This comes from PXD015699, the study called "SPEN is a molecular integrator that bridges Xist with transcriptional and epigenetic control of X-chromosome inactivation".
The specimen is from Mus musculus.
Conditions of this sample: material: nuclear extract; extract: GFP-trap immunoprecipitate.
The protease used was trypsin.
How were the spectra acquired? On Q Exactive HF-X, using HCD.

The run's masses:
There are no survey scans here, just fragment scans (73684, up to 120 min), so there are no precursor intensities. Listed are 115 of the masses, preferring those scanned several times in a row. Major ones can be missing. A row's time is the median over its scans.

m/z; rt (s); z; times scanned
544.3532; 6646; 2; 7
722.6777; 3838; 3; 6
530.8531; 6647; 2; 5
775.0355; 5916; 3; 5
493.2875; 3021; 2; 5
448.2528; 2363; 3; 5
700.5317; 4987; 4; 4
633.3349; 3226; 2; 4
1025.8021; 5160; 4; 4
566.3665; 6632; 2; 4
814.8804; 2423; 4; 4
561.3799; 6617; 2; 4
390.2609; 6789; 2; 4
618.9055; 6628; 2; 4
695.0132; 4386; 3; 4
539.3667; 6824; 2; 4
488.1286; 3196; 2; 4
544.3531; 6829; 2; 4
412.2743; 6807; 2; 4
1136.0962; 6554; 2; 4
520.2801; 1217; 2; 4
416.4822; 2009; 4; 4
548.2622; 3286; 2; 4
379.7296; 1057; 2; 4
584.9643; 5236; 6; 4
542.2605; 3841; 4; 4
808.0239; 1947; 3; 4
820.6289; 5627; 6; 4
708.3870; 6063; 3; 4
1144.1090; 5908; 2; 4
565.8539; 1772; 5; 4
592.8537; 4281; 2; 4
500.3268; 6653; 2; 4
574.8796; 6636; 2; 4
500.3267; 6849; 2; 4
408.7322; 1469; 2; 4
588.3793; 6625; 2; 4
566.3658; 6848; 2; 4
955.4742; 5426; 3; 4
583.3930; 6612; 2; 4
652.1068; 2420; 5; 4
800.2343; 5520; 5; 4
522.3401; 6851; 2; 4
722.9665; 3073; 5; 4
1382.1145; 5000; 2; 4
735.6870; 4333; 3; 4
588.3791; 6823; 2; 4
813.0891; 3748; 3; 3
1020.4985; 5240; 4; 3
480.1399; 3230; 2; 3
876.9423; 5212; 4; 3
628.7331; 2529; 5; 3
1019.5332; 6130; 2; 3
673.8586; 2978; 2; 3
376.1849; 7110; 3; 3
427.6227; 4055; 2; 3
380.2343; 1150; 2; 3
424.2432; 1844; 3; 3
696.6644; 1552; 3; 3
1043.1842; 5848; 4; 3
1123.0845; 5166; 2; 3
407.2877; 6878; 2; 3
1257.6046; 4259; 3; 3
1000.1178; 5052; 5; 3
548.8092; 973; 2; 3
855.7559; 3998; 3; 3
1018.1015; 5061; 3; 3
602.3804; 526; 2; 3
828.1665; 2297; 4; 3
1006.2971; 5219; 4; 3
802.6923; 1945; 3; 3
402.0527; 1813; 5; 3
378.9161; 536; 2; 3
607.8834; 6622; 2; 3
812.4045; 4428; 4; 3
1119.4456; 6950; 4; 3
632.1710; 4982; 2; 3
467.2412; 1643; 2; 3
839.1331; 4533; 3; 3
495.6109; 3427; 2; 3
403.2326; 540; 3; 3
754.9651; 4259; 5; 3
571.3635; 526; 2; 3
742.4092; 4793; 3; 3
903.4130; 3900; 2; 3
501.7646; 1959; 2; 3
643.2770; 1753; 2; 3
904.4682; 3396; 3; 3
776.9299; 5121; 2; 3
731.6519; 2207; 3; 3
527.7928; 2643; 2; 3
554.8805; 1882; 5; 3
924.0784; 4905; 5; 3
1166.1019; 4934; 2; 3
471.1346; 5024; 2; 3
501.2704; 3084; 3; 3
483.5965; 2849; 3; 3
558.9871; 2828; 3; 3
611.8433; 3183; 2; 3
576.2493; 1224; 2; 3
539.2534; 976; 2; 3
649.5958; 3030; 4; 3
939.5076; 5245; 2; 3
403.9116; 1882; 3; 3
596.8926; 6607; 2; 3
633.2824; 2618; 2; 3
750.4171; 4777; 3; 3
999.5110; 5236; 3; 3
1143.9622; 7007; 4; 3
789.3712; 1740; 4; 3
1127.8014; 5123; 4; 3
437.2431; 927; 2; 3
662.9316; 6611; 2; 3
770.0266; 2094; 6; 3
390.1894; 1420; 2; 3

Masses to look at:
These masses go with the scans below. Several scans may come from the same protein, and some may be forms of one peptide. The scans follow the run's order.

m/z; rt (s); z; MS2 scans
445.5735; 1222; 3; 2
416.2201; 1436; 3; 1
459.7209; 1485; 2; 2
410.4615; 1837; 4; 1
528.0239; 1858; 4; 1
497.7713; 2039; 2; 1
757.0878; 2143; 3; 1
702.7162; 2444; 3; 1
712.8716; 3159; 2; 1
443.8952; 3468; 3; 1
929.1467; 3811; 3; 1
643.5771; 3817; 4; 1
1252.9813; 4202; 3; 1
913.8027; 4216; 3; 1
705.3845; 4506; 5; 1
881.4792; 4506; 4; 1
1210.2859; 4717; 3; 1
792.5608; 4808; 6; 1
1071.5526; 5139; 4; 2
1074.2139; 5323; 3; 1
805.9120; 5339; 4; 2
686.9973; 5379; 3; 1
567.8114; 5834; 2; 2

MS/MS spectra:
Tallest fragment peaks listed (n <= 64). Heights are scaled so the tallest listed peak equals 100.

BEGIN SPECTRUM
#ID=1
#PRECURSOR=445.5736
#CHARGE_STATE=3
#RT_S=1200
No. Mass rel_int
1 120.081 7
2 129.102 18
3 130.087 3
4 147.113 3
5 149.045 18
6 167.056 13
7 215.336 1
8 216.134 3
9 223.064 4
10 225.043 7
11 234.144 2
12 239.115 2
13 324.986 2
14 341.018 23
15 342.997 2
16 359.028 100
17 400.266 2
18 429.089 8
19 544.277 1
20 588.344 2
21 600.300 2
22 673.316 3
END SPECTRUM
Ions assigned: y(1) +K (147.113); y(3) +PR (400.266); y(5) +ST (588.344); b(6) (600.300); y(1)-H2O (129.102); y(1)-NH3 (130.087); imm(F) (120.081)
Peptide matches:
1. KPEASSFSTPRK | strong, 90%

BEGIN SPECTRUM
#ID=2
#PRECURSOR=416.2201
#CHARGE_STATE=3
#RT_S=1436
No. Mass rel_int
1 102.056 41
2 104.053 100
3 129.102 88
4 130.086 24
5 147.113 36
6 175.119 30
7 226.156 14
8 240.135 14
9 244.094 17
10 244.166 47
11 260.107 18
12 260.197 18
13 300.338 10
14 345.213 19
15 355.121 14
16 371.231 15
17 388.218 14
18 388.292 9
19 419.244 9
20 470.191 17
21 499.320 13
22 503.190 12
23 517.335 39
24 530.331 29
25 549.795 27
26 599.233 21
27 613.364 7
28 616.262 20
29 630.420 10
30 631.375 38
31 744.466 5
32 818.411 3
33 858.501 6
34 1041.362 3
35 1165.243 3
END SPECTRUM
Ions assigned: y(1) +K (147.113); y(2) +P (244.166); y(3) +T (345.213); y(5) +GK (530.331); y(6) +T (631.375); y(7) +I (744.466); y(8) +N (858.501); b(2) +MQ (260.107); b(4) +EN (503.190); y(1)-H2O (129.102); y(1)-NH3 (130.086); y(2)-H2O (226.156); y(6)-H2O (613.364); y(10)-NH3^2 (549.795); int EN (244.094); int TGKT (388.218); imm(E) (102.056); imm(M) (104.053)
Peptide matches:
1. MQENITGKTPK | very strong, 99%
Likely interfering peptide: KDENEIEKLK [z=3] - y(2) (260.197); y(3) (388.292); y(4) (517.335); b(5) (616.262); y(5) (630.420)

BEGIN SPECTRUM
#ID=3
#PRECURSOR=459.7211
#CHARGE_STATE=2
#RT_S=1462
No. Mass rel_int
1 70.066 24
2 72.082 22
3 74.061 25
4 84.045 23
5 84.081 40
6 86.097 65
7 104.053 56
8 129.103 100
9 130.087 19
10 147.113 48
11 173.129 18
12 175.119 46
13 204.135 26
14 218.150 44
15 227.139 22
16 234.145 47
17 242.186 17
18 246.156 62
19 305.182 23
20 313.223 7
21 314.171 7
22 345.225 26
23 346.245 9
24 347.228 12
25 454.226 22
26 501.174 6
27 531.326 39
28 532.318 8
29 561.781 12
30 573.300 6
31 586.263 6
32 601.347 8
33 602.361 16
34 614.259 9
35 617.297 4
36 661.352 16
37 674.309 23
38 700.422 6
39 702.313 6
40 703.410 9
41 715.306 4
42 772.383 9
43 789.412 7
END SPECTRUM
Ions assigned: y(1) +K (147.113); y(2) +G (204.135); y(3) +T (305.182); y(5) +NI (532.318); b(4) (501.174); b(5) +I (614.259); b(6) +T (715.306); y(1)-H2O (129.103); y(1)-NH3 (130.087); a(5) (586.263); imm(T) (74.061); imm(Q-NH3) (84.045); imm(K-NH3) (84.081); imm(L/I) (86.097); imm(M) (104.053)
Peptide matches:
1. M[Oxidation]QE[Dehydrated]NITGK | weak, 40%

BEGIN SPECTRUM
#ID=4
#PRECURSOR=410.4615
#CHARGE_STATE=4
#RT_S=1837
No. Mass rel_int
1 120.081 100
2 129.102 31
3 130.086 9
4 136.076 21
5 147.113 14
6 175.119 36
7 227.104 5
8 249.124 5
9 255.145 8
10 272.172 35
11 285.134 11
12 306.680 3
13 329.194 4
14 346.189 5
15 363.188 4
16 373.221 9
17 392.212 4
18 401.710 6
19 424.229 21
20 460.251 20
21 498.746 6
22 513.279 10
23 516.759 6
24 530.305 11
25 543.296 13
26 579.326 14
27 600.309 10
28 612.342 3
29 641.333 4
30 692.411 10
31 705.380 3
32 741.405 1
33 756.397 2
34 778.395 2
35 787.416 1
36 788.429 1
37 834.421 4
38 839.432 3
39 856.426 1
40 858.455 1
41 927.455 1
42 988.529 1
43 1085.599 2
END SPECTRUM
Ions assigned: y(1) +R (175.119); y(2) +P (272.172); y(3) +T (373.221); y(4) +S (460.251); b(6) (787.416); b(7) +A (858.455); b(9)^2 +SS (516.759); y(2)-NH3 (255.145); a(2) (249.124); int PE (227.104); imm(F) (120.081)
Peptide matches:
1. EFRKPEASSFSTPR | very strong, 99%

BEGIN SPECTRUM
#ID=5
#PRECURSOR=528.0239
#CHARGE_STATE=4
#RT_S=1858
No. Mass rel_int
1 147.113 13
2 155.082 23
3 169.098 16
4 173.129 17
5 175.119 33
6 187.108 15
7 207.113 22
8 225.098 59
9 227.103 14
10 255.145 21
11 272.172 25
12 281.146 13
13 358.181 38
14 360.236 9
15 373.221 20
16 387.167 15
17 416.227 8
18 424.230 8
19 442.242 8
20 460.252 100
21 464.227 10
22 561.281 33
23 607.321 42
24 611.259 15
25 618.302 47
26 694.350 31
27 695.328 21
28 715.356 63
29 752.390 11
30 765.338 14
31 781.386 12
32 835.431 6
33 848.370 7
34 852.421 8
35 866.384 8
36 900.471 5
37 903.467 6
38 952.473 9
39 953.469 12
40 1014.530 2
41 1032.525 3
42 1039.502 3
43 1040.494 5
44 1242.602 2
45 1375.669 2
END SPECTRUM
Against scan 4, this peptide measures about 470.25 Da heavier. Recurring here: that scan's y(1), y(2), y(3) and y(4).
Ions assigned: y(1) +R (175.119); y(2) +P (272.172); y(3) +T (373.221); y(4) +S (460.252); y(5) +F (607.321); y(6) +S (694.350); y(7) +S (781.386); y(8) +A (852.421); b(7) (903.467); y(2)-NH3 (255.145); y(4)-H2O (442.242); b(2)-NH3 (227.103); b(8)-NH3 (1014.530); int QEFR (561.281)
Peptide matches:
1. KDVQEFRKPEASSFSTPR | very strong, 99%

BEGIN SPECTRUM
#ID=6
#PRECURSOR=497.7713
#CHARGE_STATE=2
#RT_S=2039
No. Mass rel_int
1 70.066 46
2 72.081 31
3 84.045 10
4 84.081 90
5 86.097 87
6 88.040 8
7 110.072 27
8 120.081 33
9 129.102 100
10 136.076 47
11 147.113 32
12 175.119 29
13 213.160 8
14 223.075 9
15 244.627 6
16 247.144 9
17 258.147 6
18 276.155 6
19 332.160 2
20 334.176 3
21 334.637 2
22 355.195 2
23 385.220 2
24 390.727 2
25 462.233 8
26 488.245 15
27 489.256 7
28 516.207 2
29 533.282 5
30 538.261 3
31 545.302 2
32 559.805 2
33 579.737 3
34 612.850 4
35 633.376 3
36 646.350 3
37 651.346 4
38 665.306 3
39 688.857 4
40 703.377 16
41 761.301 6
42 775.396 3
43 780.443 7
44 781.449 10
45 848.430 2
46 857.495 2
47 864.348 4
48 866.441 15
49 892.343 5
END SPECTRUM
Ions assigned: y(1) +K (147.113); y(2) +E (276.155); y(3) +W (462.233); y(5) +LA (646.350); y(6) +G (703.377); y(7) +Y (866.441); b(7) (848.430); y(1)-H2O (129.102); y(2)-H2O (258.147); b(3)-NH3 (332.160); precursor-NH3^2 (489.256); int YGL (334.176); imm(E-H2O) (84.045); imm(K-NH3) (84.081); imm(L/I) (86.097); imm(Y) (136.076)
Peptide matches:
1. KYGLAWEK | very strong, 99%

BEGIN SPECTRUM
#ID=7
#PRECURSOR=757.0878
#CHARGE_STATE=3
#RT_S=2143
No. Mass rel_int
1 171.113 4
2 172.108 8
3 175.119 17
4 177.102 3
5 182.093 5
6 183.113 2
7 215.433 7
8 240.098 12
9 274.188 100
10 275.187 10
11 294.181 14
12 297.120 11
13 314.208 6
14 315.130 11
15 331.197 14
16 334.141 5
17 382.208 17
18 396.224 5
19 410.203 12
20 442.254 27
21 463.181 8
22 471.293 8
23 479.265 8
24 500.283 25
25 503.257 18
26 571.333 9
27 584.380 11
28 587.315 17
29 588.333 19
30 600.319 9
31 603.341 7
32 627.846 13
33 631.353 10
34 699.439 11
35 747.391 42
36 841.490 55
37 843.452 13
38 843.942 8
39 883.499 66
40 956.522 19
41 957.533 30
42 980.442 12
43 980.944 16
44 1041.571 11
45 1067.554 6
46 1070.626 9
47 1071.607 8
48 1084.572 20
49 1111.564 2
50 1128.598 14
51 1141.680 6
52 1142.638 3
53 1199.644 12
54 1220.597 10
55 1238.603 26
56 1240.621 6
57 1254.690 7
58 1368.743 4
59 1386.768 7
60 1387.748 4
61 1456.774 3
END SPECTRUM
Ions assigned: y(5) (500.283); y(6) +S (587.315); y(9) +PAK (883.499); y(9)^2 (442.254); y(11) +SA (1041.571); y(12) +S (1128.598); y(13) +A (1199.644); y(13)^2 (600.319); y(16) +SGL (1456.774); y(18)^2 +TQ (843.452); y(20)^2 +LL (956.522); b(5) (471.293); b(6) +L (584.380); b(10) (957.533); b(10)^2 (479.265); b(11) +L (1070.626); b(12) +A (1141.680); b(12)^2 (571.333); b(15) +SSA (1386.768); y(12)-NH3 (1111.564); b(2)-NH3 (183.113); b(15)-H2O (1368.743); int SLL (314.208)
Peptide matches:
1. KAASLLTQSGLASSAPAKSPGAQK | strong, 90%

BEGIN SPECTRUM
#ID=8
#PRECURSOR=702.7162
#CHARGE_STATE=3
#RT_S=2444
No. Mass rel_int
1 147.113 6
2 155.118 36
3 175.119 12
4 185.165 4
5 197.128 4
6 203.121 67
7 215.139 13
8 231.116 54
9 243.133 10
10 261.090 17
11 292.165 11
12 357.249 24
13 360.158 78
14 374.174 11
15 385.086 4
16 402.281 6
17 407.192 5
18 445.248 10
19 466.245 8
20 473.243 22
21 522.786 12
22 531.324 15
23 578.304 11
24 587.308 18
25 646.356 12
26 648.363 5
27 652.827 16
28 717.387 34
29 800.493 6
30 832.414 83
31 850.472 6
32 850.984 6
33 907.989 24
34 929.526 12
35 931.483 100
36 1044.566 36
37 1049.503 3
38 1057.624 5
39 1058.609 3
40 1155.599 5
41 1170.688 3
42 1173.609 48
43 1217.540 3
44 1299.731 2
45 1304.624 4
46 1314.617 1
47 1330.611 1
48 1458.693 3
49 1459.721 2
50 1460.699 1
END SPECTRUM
Ions assigned: y(1) +K (147.113); y(3) +PL (357.249); y(7) (800.493); y(8) +E (929.526); y(9) +K (1057.624); y(15)^2 (850.472); y(16)^2 +D (907.989); y(17)^3 +K (648.363); b(2) +YK (292.165); b(3) +D (407.192); b(9) (1049.503)
Peptide matches:
1. YKDGTELELKESDIKPLK | strong, 90%
Likely interfering peptide: VMEIVDADEKVR [z=2] - y(1) (175.119); b(2) (231.116); b(3) (360.158); y(3) (402.281); b(4) (473.243); y(4) (531.324); y(6) (717.387); y(7) (832.414); y(8) (931.483); y(9) (1044.566); y(10) (1173.609)

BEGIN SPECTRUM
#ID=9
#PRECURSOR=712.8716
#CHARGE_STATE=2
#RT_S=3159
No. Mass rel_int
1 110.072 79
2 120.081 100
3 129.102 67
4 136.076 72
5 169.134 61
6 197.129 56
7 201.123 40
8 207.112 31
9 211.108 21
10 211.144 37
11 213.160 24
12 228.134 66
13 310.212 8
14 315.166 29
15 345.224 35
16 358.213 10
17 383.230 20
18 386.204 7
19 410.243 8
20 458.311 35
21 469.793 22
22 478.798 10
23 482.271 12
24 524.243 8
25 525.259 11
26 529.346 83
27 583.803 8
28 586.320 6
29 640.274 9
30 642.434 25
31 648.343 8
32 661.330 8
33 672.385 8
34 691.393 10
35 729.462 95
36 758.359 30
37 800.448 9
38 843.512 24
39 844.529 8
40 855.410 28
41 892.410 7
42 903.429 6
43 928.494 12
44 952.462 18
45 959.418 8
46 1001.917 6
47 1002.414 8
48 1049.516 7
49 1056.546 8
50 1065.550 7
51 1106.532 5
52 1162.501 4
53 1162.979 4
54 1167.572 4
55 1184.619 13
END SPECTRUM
Ions assigned: no assignments
Peptide matches: no peptide assigned

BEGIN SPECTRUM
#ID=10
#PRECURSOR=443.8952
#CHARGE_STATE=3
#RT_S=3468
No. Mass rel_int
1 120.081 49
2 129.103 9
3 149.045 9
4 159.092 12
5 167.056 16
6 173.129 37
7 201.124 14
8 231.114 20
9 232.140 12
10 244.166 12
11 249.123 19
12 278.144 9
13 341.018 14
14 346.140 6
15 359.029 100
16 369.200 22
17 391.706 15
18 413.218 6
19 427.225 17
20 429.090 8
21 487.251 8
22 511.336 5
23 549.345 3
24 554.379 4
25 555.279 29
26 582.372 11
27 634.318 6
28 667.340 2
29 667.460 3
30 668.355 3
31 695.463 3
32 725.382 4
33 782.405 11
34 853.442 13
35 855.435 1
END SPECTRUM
Ions assigned: y(2) +GR (232.140); y(3) +H (369.200); y(4) +W (555.279); y(4)^2 (278.144); y(6) +GI (725.382); y(7) +G (782.405); y(7)^2 (391.706); y(8) +A (853.442); y(8)^2 (427.225); b(3)-H2O (346.140); a(2) (249.123); int SL-CO (173.129); int SL (201.124); imm(F) (120.081); imm(W) (159.092)
Peptide matches:
1. EFSLAGGIWHGR | very strong, 99%

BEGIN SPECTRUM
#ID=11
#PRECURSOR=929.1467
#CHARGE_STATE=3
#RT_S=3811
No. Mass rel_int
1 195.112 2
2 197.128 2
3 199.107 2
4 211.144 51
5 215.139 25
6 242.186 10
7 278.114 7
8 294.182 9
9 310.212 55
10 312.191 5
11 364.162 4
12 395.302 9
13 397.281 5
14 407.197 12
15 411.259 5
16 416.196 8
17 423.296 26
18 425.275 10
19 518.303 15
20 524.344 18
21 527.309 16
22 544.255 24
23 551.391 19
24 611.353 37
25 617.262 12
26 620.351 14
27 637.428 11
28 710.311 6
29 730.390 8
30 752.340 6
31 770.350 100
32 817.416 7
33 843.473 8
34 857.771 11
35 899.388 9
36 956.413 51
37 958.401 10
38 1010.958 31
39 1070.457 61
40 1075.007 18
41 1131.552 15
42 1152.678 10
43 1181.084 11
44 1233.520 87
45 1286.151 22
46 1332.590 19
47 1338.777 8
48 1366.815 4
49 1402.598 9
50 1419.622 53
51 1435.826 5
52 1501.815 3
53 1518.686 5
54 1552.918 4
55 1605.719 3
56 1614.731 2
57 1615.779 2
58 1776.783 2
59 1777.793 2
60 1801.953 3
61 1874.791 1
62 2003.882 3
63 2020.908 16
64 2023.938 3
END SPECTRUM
Ions assigned: y(3) +MEK (407.197); y(4) +H (544.255); y(6) +PE (770.350); y(7) +E (899.388); y(8) +G (956.413); y(9) +N (1070.457); y(10) +Y (1233.520); y(10)^2 (617.262); y(11) +V (1332.590); y(12) +S (1419.622); y(12)^2 (710.311); y(13) +V (1518.686); y(14) +S (1605.719); y(16) +GN (1776.783); y(18) +PF (2020.908); y(18)^2 (1010.958); y(19)^2 +K (1075.007); y(20)^2 +L (1131.552); y(21)^2 +V (1181.084); y(23)^2 +PL (1286.151); y(23)^3 (857.771); b(2) +LT (215.139); b(3) +P (312.191); b(4) +L (425.275); b(5) +V (524.344); b(6) +L (637.428); b(13) (1366.815); b(15) +SV (1552.918); y(6)-H2O (752.340); y(12)-NH3 (1402.598); y(18)-NH3 (2003.882); b(2)-H2O (197.128); b(3)-H2O (294.182); b(14)-H2O (1435.826); a(4) (397.281); int TP (199.107); int PL (211.144); int LK (242.186); int YN (278.114); int PLV (310.212); int PEH (364.162); int TPLV (411.259); int PLVL (423.296); int PLVLK (551.391); y(16) iso1 (1777.793)
Peptide matches:
1. LTPLVLKPFGNSVSVYNGEPEHMEK | very strong, 99%

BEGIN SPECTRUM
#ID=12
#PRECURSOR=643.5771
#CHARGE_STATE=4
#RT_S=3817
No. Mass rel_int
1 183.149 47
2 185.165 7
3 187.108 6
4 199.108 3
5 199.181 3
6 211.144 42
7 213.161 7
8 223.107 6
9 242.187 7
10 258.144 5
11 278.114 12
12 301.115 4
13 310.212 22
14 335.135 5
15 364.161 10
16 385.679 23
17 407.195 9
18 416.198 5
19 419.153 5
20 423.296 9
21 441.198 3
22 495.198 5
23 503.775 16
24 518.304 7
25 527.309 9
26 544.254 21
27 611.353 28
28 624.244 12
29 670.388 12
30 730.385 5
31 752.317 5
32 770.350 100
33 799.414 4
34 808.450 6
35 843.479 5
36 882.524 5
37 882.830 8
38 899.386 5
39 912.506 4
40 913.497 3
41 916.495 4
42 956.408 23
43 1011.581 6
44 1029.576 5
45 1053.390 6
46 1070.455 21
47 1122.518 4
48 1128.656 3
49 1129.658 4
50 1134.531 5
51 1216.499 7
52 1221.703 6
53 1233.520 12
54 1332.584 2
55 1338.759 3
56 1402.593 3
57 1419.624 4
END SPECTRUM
Against scan 11, the neutral mass is about 214.14 Da lighter. Recurring here: that scan's y(4), y(6), y(7), y(8), y(9), y(10), y(11) and y(12). Shifted by that mass: scan 11's b(5) to 310.212 (b(3) here), b(6) to 423.296 (b(4) here).
Ions assigned: y(3) +MEK (407.195); y(4) +H (544.254); y(6) +PE (770.350); y(6)^2 (385.679); y(7) +E (899.386); y(8) +G (956.408); y(9) +N (1070.455); y(10) +Y (1233.520); y(11) +V (1332.584); y(12) +S (1419.624); b(2) +PL (211.144); b(3) +V (310.212); b(4) +L (423.296); b(10)^2 (527.309); b(15)^2 (808.450); y(2)-H2O (258.144); y(7)-H2O^2 (441.198); y(10)-NH3 (1216.499); y(12)-NH3 (1402.593); b(10)-H2O^2 (518.304); b(12)-H2O (1221.703); b(12)-H2O^2 (611.353); a(2) (183.149); int LV-CO (185.165); int SV (187.108); int LV (213.161); int LK (242.187); int YN (278.114); int NGE (301.115); int YNG (335.135); int PEH (364.161); int PEHME (624.244)
Peptide matches:
1. PLVLKPFGNSVSVYNGEPEHMEK | very strong, 99%

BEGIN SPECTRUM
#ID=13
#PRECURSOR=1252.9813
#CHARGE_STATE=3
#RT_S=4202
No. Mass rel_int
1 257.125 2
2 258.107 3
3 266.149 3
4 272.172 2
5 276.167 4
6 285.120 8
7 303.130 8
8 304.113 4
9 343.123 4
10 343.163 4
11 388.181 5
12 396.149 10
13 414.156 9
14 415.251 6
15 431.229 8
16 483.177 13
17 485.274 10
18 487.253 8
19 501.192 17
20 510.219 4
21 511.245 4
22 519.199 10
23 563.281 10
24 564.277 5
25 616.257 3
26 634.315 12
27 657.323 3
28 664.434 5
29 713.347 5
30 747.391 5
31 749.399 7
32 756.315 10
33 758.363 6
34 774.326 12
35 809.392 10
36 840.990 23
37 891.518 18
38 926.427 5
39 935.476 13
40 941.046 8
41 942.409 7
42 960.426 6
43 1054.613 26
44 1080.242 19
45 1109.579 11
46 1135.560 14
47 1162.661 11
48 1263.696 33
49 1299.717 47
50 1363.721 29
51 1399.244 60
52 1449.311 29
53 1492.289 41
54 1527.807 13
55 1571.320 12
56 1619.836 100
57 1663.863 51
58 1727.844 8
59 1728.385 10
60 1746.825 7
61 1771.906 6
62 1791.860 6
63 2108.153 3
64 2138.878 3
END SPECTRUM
Ions assigned: y(6)^2 (415.251); y(14)^2 (840.990); y(15)^2 +T (891.518); y(16)^2 +V (941.046); y(18)^2 +VQ (1054.613); y(20)^2 +TD (1162.661); y(22)^2 +TT (1263.696); y(24)^2 +EA (1363.721); y(25)^2 +A (1399.244); y(27)^2 +SV (1492.289); y(28)^2 +A (1527.807); y(29)^2 +S (1571.320); y(30)^2 +P (1619.836); b(4) (303.130); b(6) +ES (519.199); b(7) +P (616.257); b(9) +SA (774.326); b(11) +SV (960.426); b(34)^2 (1727.844); b(4)-H2O (285.120); b(5)-H2O (414.156); b(6)-H2O (501.192); b(9)-H2O (756.315); b(11)-H2O (942.409); int EQ (258.107); int SES (304.113); int DVQ (343.163)
Peptide matches:
1. GSASESPSASVAEATTTDVQVTPTALLQLDREQIRK | strong, 90%

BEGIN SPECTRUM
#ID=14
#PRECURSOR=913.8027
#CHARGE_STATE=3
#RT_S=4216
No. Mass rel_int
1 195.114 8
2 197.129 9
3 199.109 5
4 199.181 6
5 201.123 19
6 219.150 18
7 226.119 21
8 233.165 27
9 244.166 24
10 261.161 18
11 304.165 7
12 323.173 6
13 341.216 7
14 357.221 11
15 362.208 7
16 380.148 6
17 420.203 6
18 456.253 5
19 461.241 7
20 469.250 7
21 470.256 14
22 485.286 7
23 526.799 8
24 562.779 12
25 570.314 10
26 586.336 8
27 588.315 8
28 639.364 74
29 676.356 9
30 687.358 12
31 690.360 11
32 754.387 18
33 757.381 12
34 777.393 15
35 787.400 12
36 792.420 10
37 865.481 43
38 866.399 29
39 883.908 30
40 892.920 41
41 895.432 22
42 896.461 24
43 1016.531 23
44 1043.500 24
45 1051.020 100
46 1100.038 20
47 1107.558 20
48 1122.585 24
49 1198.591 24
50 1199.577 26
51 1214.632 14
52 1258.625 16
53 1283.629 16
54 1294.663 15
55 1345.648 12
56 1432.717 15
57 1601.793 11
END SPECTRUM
Ions assigned: y(5) (639.364); y(6) +D (754.387); y(8) +VY (1016.531); y(11) +GNA (1258.625); y(12) +S (1345.648); b(2) +SL (201.123); b(3) +R (357.221); b(6)^2 +APR (341.216); b(8)^2 +EE (470.256); b(9)^2 +L (526.799); b(10)^2 +S (570.314); b(20)^2 (1051.020); b(8)-H2O^2 (461.241); b(10)-NH3 (1122.585)
Peptide matches:
1. SLRAPREELSPASSGNAVYDFFIGR | strong, 90%

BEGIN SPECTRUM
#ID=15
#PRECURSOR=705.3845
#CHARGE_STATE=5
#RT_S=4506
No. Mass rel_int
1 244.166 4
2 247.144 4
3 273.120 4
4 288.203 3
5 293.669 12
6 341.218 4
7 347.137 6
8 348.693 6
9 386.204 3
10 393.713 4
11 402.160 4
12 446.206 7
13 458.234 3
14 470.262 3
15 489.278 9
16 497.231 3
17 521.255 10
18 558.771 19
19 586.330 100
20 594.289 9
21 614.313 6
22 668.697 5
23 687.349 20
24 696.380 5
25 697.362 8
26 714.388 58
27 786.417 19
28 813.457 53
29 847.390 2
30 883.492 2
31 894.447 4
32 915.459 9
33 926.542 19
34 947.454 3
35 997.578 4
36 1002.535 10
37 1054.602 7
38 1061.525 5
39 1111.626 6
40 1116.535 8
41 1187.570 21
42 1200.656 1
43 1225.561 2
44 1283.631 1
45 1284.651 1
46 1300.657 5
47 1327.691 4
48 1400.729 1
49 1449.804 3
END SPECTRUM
Ions assigned: y(2) +PK (244.166); y(4) +PE (470.262); y(7) +WVK (883.492); y(12) (1449.804); y(17)^2 (1002.535); y(17)^3 (668.697); b(10) (1061.525)
Peptide matches:
1. TILPHDPTADVFVIPAEEKPVEIQWVKPEPK | weak, 60%

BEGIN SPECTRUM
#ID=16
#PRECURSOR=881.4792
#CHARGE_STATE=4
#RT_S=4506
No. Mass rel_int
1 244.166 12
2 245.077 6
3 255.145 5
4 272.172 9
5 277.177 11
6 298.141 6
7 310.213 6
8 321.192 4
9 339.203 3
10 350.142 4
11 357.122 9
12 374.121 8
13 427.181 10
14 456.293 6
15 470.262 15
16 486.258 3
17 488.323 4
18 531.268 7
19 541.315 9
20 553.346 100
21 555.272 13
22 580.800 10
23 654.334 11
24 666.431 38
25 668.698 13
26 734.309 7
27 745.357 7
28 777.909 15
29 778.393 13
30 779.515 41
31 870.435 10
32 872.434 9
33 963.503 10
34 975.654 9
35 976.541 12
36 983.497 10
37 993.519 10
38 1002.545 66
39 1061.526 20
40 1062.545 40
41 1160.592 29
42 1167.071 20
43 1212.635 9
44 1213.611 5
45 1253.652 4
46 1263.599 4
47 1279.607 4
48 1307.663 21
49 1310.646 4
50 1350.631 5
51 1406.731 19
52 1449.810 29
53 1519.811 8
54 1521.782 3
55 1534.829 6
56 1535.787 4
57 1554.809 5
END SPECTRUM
Ions assigned: y(2) +PK (244.166); y(4) +PE (470.262); y(12) (1449.810); y(17)^2 (1002.545); y(17)^3 (668.698); b(10) (1061.526); b(10)^2 (531.268); b(11) +V (1160.592); b(11)^2 (580.800); b(12) +F (1307.663); b(12)^2 (654.334); b(13) +V (1406.731); b(14) +I (1519.811); b(3)-H2O (310.213); int PAE (298.141); int PAEE (427.181)
Peptide matches:
1. TILPHDPTADVFVIPAEEKPVEIQWVKPEPK | strong, 90%

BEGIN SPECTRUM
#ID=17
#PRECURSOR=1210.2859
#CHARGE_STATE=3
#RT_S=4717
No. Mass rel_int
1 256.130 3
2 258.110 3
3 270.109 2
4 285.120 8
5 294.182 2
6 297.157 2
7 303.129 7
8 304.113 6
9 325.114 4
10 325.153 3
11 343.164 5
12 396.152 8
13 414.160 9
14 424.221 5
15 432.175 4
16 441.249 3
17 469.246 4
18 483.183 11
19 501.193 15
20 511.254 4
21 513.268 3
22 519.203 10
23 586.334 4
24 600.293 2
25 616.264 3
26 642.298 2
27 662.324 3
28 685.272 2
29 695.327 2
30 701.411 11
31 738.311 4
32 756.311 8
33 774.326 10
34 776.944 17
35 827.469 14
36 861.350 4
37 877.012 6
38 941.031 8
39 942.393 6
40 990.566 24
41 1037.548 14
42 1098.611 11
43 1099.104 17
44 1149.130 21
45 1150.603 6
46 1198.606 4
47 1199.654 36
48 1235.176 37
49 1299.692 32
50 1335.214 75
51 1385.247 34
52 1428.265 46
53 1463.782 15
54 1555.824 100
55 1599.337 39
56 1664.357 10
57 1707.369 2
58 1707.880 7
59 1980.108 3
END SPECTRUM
Compared with scan 13, this peptide measures about 128.09 Da lighter. Shared peaks include scan 13's b(4), b(6), b(7) and b(9). Moved by the same mass, divided by the ion's charge: scan 13's y(14)^2 to 776.944 (y(13)^2 here), y(15)^2 to 827.469 (y(14)^2 here), y(16)^2 to 877.012 (y(15)^2 here), y(18)^2 to 990.566 (y(17)^2 here), y(20)^2 to 1098.611 (y(19)^2 here).
Ions assigned: y(5) (701.411); y(13)^2 (776.944); y(14)^2 +T (827.469); y(15)^2 +V (877.012); y(16)^2 +Q (941.031); y(17) +V (1980.108); y(17)^2 (990.566); y(19)^2 +TD (1098.611); y(20)^2 +T (1149.130); y(21)^2 +T (1199.654); y(22)^2 +A (1235.176); y(23)^2 +E (1299.692); y(24)^2 +A (1335.214); y(26)^2 +SV (1428.265); y(27)^2 +A (1463.782); y(29)^2 +PS (1555.824); y(30)^2 +S (1599.337); y(32)^2 +SE (1707.369); b(4) (303.129); b(5) +E (432.175); b(6) +S (519.203); b(7) +P (616.264); b(9) +SA (774.326); b(10) +S (861.350); b(4)-H2O (285.120); b(5)-H2O (414.160); b(6)-H2O (501.193); b(8)-H2O (685.272); b(9)-H2O (756.311); int PSA (256.130); int EQ (258.110); int SES (304.113); int DVQ (343.164); int PSASVA (513.268); y(19)^2 iso1 (1099.104); y(32)^2 iso1 (1707.880)
Peptide matches:
1. GSASESPSASVAEATTTDVQVTPTALLQLDREQIR | very strong, 99%

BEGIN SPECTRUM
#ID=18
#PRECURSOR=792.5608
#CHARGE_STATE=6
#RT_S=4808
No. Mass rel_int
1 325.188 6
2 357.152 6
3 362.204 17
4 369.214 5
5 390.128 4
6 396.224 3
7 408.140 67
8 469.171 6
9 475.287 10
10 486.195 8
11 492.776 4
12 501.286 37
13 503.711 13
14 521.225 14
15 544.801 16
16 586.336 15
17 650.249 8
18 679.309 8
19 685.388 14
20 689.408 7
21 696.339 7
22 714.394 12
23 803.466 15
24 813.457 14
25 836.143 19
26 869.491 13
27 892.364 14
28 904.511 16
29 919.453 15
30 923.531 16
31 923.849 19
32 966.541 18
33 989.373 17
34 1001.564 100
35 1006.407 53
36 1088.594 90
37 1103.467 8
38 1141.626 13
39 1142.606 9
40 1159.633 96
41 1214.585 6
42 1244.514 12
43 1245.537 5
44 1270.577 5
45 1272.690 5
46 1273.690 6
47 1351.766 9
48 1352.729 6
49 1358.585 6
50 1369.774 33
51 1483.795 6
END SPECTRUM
Ions assigned: no assignments
Peptide matches: no confident match

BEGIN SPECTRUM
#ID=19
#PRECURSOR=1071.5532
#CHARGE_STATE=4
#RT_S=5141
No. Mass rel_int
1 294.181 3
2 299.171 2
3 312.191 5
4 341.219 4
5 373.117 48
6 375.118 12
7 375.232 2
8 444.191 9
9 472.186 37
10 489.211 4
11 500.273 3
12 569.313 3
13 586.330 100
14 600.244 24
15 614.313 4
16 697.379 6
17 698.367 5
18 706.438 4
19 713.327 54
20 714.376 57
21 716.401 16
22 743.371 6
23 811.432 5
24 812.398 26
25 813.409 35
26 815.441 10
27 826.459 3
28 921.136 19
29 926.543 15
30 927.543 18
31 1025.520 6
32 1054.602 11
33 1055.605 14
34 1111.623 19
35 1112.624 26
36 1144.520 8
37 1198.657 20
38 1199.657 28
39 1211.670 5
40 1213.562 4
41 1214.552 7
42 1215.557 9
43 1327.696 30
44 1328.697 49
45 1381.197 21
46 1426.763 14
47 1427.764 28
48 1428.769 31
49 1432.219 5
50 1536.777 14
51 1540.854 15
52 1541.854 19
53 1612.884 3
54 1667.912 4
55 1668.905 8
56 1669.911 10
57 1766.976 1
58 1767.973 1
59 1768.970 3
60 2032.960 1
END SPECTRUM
Ions assigned: no assignments
Peptide matches: no peptide assigned

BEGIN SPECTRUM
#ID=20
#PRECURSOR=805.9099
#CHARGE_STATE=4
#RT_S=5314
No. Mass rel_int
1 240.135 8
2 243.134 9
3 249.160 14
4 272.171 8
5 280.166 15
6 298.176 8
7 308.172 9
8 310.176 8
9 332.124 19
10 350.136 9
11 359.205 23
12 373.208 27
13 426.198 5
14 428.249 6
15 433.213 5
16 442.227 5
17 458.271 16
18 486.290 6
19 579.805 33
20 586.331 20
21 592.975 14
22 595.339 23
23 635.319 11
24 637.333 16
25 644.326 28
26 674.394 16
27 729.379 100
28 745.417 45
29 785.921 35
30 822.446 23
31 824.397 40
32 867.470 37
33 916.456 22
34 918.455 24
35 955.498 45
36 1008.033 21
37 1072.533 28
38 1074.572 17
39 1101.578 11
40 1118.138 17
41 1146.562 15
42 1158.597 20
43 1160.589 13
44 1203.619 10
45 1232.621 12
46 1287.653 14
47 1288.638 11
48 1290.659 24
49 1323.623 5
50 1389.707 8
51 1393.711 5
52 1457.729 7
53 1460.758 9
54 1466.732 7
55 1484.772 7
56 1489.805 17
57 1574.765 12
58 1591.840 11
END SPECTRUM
Ions assigned: y(3) +PEK (373.208); y(4) +L (486.290); y(9) (1074.572); y(10) +E (1203.619); y(11) +S (1290.659); y(12) +V (1389.707); y(13) +A (1460.758); y(18)^2 (1008.033); b(3) +IGH (308.172); b(15)^2 (824.397); b(17)^2 +LA (916.456); b(18)^3 +V (644.326); y(11)-NH3^2 (637.333); int IVDN (442.227)
Peptide matches:
1. IGHTGMETEHIVDNILAVSEMLSEKLPEK | strong, 90%

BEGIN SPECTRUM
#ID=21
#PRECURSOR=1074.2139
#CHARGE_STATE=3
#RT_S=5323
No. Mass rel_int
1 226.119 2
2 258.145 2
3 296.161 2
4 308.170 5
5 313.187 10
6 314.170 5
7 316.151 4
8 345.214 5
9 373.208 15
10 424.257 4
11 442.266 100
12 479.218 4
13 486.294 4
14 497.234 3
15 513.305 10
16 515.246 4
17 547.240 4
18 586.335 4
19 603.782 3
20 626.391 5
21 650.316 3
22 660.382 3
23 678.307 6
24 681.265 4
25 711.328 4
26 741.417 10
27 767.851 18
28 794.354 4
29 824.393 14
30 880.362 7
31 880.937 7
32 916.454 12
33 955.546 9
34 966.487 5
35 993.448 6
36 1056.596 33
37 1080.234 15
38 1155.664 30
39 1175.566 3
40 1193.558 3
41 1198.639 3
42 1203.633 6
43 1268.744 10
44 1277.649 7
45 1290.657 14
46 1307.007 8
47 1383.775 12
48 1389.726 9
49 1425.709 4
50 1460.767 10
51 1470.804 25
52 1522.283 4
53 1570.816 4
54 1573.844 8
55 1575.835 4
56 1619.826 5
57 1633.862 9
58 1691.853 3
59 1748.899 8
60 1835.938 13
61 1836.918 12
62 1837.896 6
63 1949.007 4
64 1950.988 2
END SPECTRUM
The same neutral mass as scan 20, at another charge and at about the same time. Recurring here: that scan's b(15)^2, b(17)^2, y(3), y(4), y(10), y(11), y(12) and y(13).
Ions assigned: y(3) +PEK (373.208); y(4) +L (486.294); y(10) (1203.633); y(11) +S (1290.657); y(12) +V (1389.726); y(13) +A (1460.767); y(14) +L (1573.844); b(3) +IGH (308.170); b(10)^2 (547.240); b(11)^2 +I (603.782); b(14)^2 +VDN (767.851); b(15)^2 +I (824.393); b(16)^2 +L (880.937); b(17)^2 +A (916.454); y(2)-H2O (258.145); int VSE (316.151)
Peptide matches:
1. IGHTGMETEHIVDNILAVSEMLSEKLPEK | strong, 90%

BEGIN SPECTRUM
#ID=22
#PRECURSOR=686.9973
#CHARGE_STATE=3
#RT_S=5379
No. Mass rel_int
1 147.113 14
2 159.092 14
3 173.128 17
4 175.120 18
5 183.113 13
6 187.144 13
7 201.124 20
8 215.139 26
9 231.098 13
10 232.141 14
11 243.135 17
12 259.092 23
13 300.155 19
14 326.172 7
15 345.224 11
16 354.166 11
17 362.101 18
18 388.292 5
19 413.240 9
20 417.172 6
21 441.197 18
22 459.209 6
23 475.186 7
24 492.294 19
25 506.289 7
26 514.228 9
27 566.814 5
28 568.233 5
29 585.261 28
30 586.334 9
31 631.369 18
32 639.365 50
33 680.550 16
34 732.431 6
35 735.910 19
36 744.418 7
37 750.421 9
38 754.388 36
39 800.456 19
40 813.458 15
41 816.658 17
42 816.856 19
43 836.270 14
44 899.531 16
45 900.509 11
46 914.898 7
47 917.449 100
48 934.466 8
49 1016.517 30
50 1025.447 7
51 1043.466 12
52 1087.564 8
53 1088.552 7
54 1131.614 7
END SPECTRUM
Compared with scan 14, this peptide measures about 680.42 Da lighter. Shared peaks include scan 14's y(5), y(6) and y(8).
Ions assigned: y(1) +R (175.120); y(2) +G (232.141); y(3) +I (345.224); y(4) +F (492.294); y(5) +F (639.365); y(6) +D (754.388); y(7) +Y (917.449); y(8) +V (1016.517); y(9) +A (1087.564); b(2) +EE (259.092); b(4) +LS (459.209); b(11) (1043.466); b(3)-H2O (354.166); b(4)-H2O (441.197); b(11)-H2O (1025.447); a(2) (231.098); int LS-CO (173.128); int LS-H2O (183.113); int LS (201.124); int EL-CO (215.139); int EL (243.135); int PASSGN (514.228)
Peptide matches:
1. EELSPASSGNAVYDFFIGR | very strong, 99%

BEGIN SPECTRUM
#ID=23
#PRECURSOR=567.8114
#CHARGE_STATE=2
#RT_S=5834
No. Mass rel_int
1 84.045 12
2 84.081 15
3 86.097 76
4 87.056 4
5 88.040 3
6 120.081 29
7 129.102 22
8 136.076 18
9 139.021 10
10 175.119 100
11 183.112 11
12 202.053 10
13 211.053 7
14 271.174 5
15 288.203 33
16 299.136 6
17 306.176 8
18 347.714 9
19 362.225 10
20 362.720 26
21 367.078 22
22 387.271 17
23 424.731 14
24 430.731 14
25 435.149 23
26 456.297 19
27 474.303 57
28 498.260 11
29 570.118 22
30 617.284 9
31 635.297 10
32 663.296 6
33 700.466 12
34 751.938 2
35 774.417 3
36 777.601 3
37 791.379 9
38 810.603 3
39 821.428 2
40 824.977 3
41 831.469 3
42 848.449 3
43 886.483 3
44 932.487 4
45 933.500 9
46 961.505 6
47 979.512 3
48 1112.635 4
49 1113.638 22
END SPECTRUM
Ions assigned: no assignments
Peptide matches: no peptide assigned

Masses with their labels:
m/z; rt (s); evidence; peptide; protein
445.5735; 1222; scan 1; KPEASSFSTPRK; Rsl1d1
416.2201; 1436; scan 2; MQENITGKTPK; Rsl1d1
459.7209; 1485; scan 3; M[Oxidation]QE[Dehydrated]NITGK (only a guess); Rsl1d1, if the peptide is right
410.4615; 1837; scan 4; EFRKPEASSFSTPR; Rsl1d1
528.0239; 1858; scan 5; KDVQEFRKPEASSFSTPR; Rsl1d1
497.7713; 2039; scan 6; KYGLAWEK; Lbr
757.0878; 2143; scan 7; KAASLLTQSGLASSAPAKSPGAQK; a variant or close relative of Rsl1d1
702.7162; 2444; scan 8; YKDGTELELKESDIKPLK; Lbr
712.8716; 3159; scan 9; unassigned; -
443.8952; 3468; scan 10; EFSLAGGIWHGR; Atxn2l (or a close relative)
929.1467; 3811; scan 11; LTPLVLKPFGNSVSVYNGEPEHMEK; Lbr
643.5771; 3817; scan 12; PLVLKPFGNSVSVYNGEPEHMEK; Lbr
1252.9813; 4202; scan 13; GSASESPSASVAEATTTDVQVTPTALLQLDREQIRK; Rsl1d1
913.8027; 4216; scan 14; SLRAPREELSPASSGNAVYDFFIGR; Lbr
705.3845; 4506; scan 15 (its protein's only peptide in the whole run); TILPHDPTADVFVIPAEEKPVEIQWVKPEPK (uncertain); Brix1, if the peptide is right (rests on one peptide)
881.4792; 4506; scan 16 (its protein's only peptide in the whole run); TILPHDPTADVFVIPAEEKPVEIQWVKPEPK; Brix1 (rests on one peptide)
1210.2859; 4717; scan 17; GSASESPSASVAEATTTDVQVTPTALLQLDREQIR; Rsl1d1
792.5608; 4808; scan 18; unassigned; -
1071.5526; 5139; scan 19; unassigned; -
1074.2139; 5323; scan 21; IGHTGMETEHIVDNILAVSEMLSEKLPEK; Rsl1d1
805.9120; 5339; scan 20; IGHTGMETEHIVDNILAVSEMLSEKLPEK; Rsl1d1
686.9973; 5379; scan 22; EELSPASSGNAVYDFFIGR; Lbr
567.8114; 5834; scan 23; unassigned; -

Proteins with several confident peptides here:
- Scans 1, 2, 4, 5, 7, 13, 17, 20 and 21: 8 peptides of Ribosomal L1 domain-containing protein 1 (Rsl1d1, Q8BVY0) or of its close relatives. Scan 3 may belong here too.
- Scans 6, 8, 11, 12, 14 and 22: 6 peptides of Delta(14)-sterol reductase LBR (Lbr, Q3U9G9). These scans cover residues 41-58, 127-151, 359-383 and 605-612 of its 626 residues.